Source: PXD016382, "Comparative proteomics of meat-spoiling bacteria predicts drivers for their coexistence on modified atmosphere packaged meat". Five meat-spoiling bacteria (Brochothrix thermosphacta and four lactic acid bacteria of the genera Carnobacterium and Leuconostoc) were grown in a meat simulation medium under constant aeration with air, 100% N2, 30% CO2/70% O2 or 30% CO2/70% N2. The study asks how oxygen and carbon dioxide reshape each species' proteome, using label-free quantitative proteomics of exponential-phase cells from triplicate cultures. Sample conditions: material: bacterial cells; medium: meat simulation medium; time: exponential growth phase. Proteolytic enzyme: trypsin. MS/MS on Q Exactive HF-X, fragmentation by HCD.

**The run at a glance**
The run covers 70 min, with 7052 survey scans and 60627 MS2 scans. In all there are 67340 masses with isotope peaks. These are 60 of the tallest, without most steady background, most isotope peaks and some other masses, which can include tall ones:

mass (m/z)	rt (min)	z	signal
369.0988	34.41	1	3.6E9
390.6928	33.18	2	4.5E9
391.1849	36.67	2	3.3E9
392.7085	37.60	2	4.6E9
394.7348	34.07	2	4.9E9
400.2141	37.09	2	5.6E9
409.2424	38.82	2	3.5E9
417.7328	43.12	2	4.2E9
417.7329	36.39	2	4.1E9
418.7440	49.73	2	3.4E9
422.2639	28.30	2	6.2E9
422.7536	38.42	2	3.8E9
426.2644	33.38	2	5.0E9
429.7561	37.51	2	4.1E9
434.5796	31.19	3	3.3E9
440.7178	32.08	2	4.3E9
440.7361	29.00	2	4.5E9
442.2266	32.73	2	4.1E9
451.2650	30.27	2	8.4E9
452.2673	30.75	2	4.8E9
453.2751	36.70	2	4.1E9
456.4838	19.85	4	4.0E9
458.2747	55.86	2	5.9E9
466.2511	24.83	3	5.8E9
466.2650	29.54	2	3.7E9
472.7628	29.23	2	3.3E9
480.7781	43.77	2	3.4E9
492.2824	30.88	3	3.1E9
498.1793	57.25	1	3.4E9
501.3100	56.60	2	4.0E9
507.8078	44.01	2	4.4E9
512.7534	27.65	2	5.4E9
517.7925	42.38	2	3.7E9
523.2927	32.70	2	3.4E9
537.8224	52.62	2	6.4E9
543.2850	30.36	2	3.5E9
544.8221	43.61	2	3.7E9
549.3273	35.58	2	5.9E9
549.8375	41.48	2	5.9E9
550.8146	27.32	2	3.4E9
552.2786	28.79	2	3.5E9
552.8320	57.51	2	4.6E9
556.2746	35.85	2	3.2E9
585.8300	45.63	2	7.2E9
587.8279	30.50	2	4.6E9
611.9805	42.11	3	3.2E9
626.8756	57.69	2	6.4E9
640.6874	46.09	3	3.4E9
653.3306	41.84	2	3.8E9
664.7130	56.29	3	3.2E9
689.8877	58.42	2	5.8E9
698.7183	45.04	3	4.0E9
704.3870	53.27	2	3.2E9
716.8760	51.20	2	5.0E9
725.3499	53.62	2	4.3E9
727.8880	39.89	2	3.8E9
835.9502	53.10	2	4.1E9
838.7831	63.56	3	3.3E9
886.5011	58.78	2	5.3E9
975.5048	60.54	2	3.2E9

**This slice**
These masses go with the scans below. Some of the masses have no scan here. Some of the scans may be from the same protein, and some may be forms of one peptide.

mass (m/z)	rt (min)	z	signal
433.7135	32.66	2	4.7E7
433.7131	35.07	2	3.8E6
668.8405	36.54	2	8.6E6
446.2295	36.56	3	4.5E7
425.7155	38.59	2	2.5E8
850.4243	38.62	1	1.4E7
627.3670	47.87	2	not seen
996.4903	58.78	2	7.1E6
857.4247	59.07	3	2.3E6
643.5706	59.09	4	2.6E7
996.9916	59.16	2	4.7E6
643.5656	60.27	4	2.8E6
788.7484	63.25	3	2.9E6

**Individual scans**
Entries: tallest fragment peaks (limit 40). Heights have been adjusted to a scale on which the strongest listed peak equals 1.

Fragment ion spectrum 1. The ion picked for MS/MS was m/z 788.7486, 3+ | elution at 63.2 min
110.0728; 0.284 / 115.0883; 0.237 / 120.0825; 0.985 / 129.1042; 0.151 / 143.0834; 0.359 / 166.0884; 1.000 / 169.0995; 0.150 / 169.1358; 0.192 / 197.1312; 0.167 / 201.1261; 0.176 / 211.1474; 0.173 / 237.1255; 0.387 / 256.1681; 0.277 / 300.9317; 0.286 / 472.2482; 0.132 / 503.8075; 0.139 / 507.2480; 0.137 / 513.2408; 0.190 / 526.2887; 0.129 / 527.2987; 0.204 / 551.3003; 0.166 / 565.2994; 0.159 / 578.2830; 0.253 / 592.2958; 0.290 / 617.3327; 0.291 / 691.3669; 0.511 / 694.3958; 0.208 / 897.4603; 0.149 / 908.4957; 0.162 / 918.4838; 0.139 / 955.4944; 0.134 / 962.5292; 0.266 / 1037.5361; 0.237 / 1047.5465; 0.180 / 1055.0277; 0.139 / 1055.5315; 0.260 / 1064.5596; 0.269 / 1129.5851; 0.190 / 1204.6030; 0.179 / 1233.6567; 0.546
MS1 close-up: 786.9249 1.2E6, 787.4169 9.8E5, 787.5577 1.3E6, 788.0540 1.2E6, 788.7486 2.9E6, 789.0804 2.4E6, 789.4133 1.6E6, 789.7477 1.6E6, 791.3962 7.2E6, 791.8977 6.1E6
Candidate: AALSEVFDKENIEQVVHFAAF, probability 99%
Protein: UDP-glucose 4-epimerase (galE, A0AB35G1G7)
Fragment matches:
ion	m/z
H immonium	110.0728
a2	115.0883
F immonium	120.0825
b2	143.0834
y1	166.0884
internal-LS	201.1261
y2	237.1255
b3	256.1681
b5	472.2482
y5	592.2958
y6	691.3669
y15++	897.4603
y8	918.4838
b17++	955.4944
y9	1047.5465
y18++	1055.0277
b19-H2O++	1055.5315
b19++	1064.5596
b11	1204.6030

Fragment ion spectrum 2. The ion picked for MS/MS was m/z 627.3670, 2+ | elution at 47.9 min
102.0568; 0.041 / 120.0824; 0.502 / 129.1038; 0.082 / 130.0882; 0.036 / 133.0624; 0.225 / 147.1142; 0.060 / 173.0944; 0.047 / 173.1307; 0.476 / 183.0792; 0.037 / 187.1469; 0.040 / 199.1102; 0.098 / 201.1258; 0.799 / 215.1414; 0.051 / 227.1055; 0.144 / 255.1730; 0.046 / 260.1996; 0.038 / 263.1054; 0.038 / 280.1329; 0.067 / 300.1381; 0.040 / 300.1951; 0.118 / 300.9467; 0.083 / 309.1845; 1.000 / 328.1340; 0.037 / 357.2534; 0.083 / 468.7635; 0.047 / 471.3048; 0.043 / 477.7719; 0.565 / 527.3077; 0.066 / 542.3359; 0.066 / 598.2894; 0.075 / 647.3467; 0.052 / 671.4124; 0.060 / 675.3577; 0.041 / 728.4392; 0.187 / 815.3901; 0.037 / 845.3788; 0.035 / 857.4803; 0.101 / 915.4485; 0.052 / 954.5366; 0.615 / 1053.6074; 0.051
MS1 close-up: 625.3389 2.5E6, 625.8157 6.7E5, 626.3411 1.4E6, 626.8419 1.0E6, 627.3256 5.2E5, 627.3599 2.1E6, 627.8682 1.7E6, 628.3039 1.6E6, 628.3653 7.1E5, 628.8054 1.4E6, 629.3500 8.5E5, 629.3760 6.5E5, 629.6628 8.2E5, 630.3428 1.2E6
Candidate: SIVPESVANPLK, probability 99%
Protein: UDP-glucose 4-epimerase (galE, A0AB35G1G7)
Fragment matches:
ion	m/z
E immonium	102.0568
y1-H2O	129.1038
y1-NH3	130.0882
y1	147.1142
a2	173.1307
internal-PE-CO	199.1102
b2	201.1258
internal-PE	227.1055
y2	260.1996
b3	300.1951
y3	357.2534
y9-H2O++	468.7635
y9++	477.7719
y10++	527.3077
y5	542.3359
internal-PESVAN	598.2894
y7	728.4392
y8	857.4803
y9	954.5366
y10	1053.6074

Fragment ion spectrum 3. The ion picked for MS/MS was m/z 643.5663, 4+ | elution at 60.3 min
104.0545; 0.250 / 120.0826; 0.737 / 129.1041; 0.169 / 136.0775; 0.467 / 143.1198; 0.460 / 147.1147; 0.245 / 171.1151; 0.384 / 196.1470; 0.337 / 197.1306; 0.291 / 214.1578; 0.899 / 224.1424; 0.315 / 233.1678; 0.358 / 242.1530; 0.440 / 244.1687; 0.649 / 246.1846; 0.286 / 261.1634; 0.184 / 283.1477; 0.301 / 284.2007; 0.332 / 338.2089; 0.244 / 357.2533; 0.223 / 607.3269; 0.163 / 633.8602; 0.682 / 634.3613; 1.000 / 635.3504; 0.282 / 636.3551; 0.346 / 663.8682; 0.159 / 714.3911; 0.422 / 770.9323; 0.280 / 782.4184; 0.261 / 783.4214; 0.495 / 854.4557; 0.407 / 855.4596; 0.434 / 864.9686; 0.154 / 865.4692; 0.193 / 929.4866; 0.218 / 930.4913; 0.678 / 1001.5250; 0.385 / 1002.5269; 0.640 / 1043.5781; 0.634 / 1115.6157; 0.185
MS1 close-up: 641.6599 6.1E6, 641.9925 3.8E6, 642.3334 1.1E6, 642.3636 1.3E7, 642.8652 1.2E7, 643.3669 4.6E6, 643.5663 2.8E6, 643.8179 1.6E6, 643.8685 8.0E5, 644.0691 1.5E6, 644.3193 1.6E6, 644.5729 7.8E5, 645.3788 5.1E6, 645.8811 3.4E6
Candidate: YFDNN[+0.9840]TSGMITLLEVMKDHDVK, probability 45%; YFDN[+0.9840]NTSGMITLLEVMKDHDVK, probability 35%; another sequence or form, probability 20%
The fragments leave the site open.
Protein: UDP-glucose 4-epimerase (galE, A0AB35G1G7), if the peptide is right
Fragment matches for the first candidate:
ion	m/z
M immonium	104.0545
F immonium	120.0826
y1-H2O	129.1041
Y immonium	136.0775
y1	147.1147
y2	246.1846
a2	283.1477
y10++	607.3269
y11++	663.8682
y12++	714.3911
y13++	770.9323
y15++	864.9686
y15++ M+1	865.4692

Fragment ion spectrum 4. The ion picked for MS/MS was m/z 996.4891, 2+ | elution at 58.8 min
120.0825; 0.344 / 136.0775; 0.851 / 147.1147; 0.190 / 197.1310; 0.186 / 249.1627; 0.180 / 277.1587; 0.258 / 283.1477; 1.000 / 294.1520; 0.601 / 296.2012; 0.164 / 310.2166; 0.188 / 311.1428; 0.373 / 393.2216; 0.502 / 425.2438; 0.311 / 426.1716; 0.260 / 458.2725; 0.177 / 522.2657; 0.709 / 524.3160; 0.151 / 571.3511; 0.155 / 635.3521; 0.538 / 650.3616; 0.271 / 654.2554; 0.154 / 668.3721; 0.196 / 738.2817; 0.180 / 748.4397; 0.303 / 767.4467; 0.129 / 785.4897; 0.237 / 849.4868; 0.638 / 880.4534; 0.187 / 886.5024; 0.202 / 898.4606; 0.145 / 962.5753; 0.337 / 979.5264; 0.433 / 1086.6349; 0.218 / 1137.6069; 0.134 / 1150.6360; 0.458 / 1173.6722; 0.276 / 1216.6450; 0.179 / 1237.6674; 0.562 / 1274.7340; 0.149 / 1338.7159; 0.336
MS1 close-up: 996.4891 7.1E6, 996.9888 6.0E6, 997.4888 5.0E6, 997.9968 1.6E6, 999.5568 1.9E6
Candidate: YFDNNTSGMITLLEVM[+15.9949]K, probability 99%
Protein: UDP-glucose 4-epimerase (galE, A0AB35G1G7)
Fragment matches:
ion	m/z
F immonium	120.0825
Y immonium	136.0775
y1	147.1147
a2	283.1477
y2	294.1520
b2	311.1428
y3	393.2216
b3	426.1716
y4	522.2657
y5-CH4SO	571.3511
y5	635.3521
b5	654.2554
b6-NH3	738.2817
y6	748.4397
y7-CH4SO	785.4897
y7	849.4868
y8	962.5753
y10-CH4SO	1086.6349
y10	1150.6360
y11-CH4SO	1173.6722
y11	1237.6674
y12	1338.7159

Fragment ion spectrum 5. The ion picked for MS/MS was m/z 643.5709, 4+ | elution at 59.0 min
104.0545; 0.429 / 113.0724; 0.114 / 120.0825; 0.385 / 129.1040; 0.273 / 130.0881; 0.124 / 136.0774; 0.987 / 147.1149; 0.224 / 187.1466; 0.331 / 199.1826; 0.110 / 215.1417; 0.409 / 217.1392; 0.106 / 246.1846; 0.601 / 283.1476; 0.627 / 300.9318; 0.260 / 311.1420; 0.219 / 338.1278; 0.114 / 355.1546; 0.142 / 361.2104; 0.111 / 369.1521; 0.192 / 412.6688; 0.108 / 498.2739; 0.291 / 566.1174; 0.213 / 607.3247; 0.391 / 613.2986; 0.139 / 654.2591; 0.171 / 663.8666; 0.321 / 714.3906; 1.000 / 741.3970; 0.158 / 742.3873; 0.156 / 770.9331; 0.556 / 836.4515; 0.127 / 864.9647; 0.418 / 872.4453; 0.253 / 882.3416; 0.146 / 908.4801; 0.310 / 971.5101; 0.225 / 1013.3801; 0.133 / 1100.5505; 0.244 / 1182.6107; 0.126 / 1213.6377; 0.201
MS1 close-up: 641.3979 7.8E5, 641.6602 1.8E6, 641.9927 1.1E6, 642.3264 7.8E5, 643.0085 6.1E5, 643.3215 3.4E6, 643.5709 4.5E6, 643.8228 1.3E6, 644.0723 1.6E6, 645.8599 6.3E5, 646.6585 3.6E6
Candidate: YFDNNTSGMITLLEVMKDHDVK picked at isotope +1, probability 98%
Protein: UDP-glucose 4-epimerase (galE, A0AB35G1G7)
Fragment matches:
ion	m/z
M immonium	104.0545
F immonium	120.0825
y1-H2O	129.1040
y1-NH3	130.0881
Y immonium	136.0774
y1	147.1149
internal-IT-CO	187.1466
internal-IT	215.1417
y2	246.1846
a2	283.1476
b2	311.1420
y3	361.2104
y4	498.2739
y10++	607.3247
y5	613.2986
b5	654.2591
y11++	663.8666
y12++	714.3906
y6	741.3970
y13++	770.9331
y14++	836.4515
y15++	864.9647
y7	872.4453
b8-NH3	882.3416
y16++	908.4801
y8	971.5101
b9-NH3	1013.3801
y9	1100.5505
y10	1213.6377

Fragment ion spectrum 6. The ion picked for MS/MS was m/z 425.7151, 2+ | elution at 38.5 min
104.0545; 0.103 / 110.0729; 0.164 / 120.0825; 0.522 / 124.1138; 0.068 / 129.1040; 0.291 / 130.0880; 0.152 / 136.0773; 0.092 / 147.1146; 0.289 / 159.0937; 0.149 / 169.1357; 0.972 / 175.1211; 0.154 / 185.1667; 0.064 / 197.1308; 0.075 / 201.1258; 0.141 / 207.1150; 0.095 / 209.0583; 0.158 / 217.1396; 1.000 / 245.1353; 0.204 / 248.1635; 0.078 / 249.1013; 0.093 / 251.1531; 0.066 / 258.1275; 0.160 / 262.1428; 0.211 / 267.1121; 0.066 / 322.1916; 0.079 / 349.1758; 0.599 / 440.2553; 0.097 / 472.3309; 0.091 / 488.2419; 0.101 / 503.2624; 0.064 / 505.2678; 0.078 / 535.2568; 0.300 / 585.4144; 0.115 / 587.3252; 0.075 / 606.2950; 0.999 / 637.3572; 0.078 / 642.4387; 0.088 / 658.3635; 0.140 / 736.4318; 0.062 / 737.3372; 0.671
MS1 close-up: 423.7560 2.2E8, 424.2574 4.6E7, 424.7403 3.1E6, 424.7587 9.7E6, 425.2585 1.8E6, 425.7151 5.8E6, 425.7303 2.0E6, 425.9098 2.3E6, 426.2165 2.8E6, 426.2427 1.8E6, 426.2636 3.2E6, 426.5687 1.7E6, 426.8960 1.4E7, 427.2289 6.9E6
Candidate: IMAWSDK, probability 99%
Protein: UDP-glucose 4-epimerase (galE, A0AB35G1G7)
Fragment matches:
ion	m/z
M immonium	104.0545
y1-H2O	129.1040
y1-NH3	130.0880
y1	147.1146
W immonium	159.0937
a2	217.1396
b2	245.1353
internal-AW	258.1275
y2	262.1428
y3	349.1758
y4	535.2568
y5	606.2950
y6	737.3372
Another precursor seems to contribute: KPDVFAIQETK, charge 3, m/z 425.91; its peaks: y2 248.1635, b4 440.2553, y4 505.2678, b5 587.3252, b6 658.3635

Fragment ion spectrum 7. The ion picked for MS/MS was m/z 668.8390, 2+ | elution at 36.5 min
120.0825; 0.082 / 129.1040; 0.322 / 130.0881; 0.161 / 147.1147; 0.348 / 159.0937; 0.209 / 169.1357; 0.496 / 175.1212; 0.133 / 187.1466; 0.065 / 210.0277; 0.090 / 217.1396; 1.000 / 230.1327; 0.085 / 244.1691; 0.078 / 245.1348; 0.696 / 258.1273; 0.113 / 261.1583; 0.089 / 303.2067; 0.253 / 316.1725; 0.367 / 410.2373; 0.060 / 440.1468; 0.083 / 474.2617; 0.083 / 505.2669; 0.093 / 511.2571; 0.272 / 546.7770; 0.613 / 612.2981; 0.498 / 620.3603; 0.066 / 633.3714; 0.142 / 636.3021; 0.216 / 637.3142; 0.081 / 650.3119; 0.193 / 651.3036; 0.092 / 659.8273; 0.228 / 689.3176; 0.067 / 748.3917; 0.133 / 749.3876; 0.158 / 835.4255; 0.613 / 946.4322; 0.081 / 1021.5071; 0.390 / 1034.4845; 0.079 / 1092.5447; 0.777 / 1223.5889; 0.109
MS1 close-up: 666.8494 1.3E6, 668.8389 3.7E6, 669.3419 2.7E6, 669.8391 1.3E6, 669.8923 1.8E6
Compared with scan 6, this peptide measures about 486.25 Da heavier. Shared peaks include that scan's b2 and y1. Moved by the same mass: scan 6's y2 to 748.3917 (y7 here), y3 to 835.4255 (y8 here), y4 to 1021.5071 (y9 here), y5 to 1092.5447 (y10 here), y6 to 1223.5889 (y11 here).
Candidate: IMAWSDKSDGVK, probability 99%
Protein: UDP-glucose 4-epimerase (galE, A0AB35G1G7)
Fragment matches:
ion	m/z
y1-H2O	129.1040
y1-NH3	130.0881
y1	147.1147
W immonium	159.0937
a2	217.1396
internal-AW-CO	230.1327
b2	245.1348
internal-AW	258.1273
y3	303.2067
b3	316.1725
y5	505.2669
y9++	511.2571
y10++	546.7770
y11++	612.2981
y7	748.3917
y8	835.4255
y9	1021.5071
y10	1092.5447
y11	1223.5889

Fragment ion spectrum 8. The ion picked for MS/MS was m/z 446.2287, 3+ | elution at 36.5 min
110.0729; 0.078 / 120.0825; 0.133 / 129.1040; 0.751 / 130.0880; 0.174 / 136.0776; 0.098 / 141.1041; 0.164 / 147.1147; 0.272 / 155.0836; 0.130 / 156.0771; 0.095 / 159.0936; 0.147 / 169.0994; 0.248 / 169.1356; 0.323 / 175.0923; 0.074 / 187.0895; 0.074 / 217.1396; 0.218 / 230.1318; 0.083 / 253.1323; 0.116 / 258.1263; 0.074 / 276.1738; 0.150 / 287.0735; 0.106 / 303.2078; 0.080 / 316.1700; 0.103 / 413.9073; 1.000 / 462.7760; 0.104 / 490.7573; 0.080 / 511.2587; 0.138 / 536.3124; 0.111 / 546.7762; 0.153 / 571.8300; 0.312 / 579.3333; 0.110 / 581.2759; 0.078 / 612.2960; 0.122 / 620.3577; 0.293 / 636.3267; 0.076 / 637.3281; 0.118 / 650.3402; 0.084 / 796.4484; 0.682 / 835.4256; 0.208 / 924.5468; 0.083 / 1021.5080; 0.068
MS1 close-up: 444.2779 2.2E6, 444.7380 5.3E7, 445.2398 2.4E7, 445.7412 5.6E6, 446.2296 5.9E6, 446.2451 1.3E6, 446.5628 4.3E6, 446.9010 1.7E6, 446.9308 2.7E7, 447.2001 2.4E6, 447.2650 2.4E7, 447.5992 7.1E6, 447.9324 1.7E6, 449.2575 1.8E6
The same neutral mass as scan 7, at another charge and at about the same time. The peaks in common include that scan's b3, y1, y3, y8, y9, y9++, y10++ and y11++.
Candidate: IMAWSDKSDGVK, probability 99%
Protein: UDP-glucose 4-epimerase (galE, A0AB35G1G7)
Fragment matches:
ion	m/z
y1-H2O	129.1040
y1-NH3	130.0880
y1	147.1147
W immonium	159.0936
a2	217.1396
y3	303.2078
b3	316.1700
y9++	511.2587
y10++	546.7762
y11++	612.2960
y8	835.4256
y9	1021.5080

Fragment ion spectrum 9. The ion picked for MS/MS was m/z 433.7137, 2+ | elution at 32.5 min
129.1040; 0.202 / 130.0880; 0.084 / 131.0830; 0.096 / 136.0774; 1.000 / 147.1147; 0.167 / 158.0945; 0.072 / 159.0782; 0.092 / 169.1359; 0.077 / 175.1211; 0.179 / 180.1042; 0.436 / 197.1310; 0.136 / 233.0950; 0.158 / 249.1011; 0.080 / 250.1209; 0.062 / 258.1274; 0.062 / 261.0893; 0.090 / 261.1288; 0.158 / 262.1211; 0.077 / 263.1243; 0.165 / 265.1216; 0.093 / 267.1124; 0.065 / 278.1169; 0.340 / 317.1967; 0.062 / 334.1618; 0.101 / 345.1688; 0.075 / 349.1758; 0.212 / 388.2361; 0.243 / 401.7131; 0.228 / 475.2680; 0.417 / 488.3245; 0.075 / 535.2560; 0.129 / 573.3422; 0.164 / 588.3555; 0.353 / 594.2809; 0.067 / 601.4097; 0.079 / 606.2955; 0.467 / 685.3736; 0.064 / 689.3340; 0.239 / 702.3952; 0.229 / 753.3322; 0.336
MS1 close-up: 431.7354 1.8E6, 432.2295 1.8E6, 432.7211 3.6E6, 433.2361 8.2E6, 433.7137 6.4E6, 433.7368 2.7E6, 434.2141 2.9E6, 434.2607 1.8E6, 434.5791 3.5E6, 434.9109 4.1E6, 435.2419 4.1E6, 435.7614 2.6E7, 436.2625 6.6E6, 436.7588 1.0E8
Relative to scan 6, the neutral mass is about 16.00 Da heavier. The peaks in common include scan 6's y1, y3, y4 and y5. Shifted by that mass: that scan's b2 to 261.1288, y6 to 753.3322.
Candidate: IM[+15.9949]AWSDK, probability 99%
Protein: UDP-glucose 4-epimerase (galE, A0AB35G1G7)
Fragment matches:
ion	m/z
y1-H2O	129.1040
y1-NH3	130.0880
y1	147.1147
b2-CH4SO	197.1310
b2	261.1288
y3	349.1758
prec-CH4SO++	401.7131
y4	535.2560
y5	606.2955
y6-CH4SO	689.3340
y6	753.3322

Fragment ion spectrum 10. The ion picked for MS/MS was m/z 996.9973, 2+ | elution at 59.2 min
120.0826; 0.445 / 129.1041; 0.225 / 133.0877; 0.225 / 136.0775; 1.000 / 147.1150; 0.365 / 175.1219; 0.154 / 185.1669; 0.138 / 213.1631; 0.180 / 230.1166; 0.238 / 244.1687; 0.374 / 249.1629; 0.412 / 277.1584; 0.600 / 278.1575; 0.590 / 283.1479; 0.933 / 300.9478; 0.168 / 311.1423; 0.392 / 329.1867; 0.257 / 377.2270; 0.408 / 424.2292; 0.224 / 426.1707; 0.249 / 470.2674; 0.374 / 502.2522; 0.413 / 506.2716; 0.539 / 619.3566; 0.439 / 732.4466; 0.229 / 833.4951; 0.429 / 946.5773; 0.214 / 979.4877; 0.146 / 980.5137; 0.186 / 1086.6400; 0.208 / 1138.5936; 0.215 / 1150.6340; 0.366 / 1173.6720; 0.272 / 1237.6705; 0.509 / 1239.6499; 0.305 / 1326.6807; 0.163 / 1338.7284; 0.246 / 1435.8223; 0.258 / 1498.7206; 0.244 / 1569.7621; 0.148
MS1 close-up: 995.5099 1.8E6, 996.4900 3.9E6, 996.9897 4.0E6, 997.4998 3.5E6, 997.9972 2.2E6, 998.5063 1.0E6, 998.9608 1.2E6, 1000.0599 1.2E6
Candidate: YFDNNTSGM[+15.9949]ITLLEVMK picked at isotope +1, probability 95%
Protein: UDP-glucose 4-epimerase (galE, A0AB35G1G7)
Fragment matches:
ion	m/z
F immonium	120.0826
y1-H2O	129.1041
Y immonium	136.0775
y1	147.1150
y2	278.1575
a2	283.1479
b2	311.1423
y3	377.2270
b3	426.1707
y4	506.2716
y5	619.3566
y6	732.4466
y7	833.4951
y8	946.5773
y10-CH4SO	1086.6400
y10	1150.6340
y11-CH4SO	1173.6720
y11	1237.6705
y12	1338.7284

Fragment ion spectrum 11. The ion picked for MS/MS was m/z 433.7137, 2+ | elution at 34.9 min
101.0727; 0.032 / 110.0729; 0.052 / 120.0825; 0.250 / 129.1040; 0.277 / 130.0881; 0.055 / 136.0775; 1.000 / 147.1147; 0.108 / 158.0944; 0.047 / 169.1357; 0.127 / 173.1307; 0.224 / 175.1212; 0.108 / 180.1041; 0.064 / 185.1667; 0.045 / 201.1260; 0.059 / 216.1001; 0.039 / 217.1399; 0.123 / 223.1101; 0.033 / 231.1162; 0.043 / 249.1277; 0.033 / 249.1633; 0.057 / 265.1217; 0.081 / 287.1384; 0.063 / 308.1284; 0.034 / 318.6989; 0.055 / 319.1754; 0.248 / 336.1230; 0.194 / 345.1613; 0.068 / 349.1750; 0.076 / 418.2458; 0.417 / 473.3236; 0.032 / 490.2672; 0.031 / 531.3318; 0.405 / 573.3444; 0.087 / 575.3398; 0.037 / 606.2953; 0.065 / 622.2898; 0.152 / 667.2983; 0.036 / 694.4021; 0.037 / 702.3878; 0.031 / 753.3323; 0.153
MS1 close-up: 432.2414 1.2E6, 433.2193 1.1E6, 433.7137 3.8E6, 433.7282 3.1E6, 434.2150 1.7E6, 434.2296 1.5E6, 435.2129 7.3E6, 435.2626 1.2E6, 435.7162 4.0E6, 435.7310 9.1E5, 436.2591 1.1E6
Same precursor as scan 9, but 2 min later. The peaks in common include that scan's y1, y3, y5 and y6.
Candidate: IM[+15.9949]AWSDK, probability 90%
Protein: UDP-glucose 4-epimerase (galE, A0AB35G1G7)
Fragment matches:
ion	m/z
y1-H2O	129.1040
y1-NH3	130.0881
y1	147.1147
y3	349.1750
y5	606.2953
y6	753.3323

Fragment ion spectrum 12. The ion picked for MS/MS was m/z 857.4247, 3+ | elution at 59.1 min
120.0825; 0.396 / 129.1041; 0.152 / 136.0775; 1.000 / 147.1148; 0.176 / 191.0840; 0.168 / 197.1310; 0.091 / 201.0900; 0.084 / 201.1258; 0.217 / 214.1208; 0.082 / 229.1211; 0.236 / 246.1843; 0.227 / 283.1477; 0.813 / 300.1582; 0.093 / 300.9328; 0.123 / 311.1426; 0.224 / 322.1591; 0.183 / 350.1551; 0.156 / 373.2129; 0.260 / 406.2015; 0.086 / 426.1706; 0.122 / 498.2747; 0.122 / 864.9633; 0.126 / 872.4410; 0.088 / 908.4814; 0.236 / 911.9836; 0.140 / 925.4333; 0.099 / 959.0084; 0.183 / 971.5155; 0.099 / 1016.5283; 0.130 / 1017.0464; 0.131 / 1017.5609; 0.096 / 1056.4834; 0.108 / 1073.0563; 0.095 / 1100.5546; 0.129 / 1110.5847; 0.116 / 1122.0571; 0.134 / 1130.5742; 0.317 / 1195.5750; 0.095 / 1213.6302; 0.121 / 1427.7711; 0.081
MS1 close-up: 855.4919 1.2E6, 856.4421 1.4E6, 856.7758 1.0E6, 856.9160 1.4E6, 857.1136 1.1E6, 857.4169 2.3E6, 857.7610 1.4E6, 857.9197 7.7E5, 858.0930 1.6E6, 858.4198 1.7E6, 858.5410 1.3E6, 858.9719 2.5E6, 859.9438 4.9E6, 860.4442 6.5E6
Against scan 4, this peptide measures about 578.29 Da heavier. Shared peaks include scan 4's b2, b3 and y1. Moved by the same mass: that scan's y2 to 872.4410 (y7 here), y3 to 971.5155 (y8 here), y4 to 1100.5546 (y9 here), y5 to 1213.6302 (y10 here), y7 to 1427.7711 (y12 here).
Candidate: YFDNNTSGMITLLEVMKDHDVK, probability 99%
Protein: UDP-glucose 4-epimerase (galE, A0AB35G1G7)
Fragment matches:
ion	m/z
F immonium	120.0825
y1-H2O	129.1041
Y immonium	136.0775
y1	147.1148
internal-EV-CO	201.1258
internal-EV	229.1211
y2	246.1843
a2	283.1477
b2	311.1426
b3	426.1706
y4	498.2747
y15++	864.9633
y7	872.4410
y16++	908.4814
y17++	959.0084
y8	971.5155
y19++	1073.0563
y9	1100.5546
y20-NH3++	1122.0571
y20++	1130.5742
y21-NH3++	1195.5750
y10	1213.6302
y12	1427.7711

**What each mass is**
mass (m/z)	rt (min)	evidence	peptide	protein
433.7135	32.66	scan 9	IM[+15.9949]AWSDK	galE
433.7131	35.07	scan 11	IM[+15.9949]AWSDK	galE
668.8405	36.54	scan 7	IMAWSDKSDGVK	galE
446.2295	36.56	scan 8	IMAWSDKSDGVK	galE
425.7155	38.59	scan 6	IMAWSDK	galE
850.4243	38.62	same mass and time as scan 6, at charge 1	IMAWSDK	galE
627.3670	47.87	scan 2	SIVPESVANPLK	galE
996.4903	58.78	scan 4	YFDNNTSGMITLLEVM[+15.9949]K	galE
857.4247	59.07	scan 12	YFDNNTSGMITLLEVMKDHDVK	galE
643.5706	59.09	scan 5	YFDNNTSGMITLLEVMKDHDVK picked at isotope +1	galE
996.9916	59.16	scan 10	YFDNNTSGM[+15.9949]ITLLEVMK picked at isotope +1	galE
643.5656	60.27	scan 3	YFDNN[+0.9840]TSGMITLLEVMKDHDVK (only a guess)	galE, if the peptide is right
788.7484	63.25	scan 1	AALSEVFDKENIEQVVHFAAF	galE

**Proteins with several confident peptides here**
- Scans 1, 2, 4, 5, 6, 7, 8, 9, 10, 11 and 12: 6 peptides of UDP-glucose 4-epimerase (galE, A0AB35G1G7). These scans cover residues 56-110 and 151-162 of its 330 residues. Scan 3 may belong here too.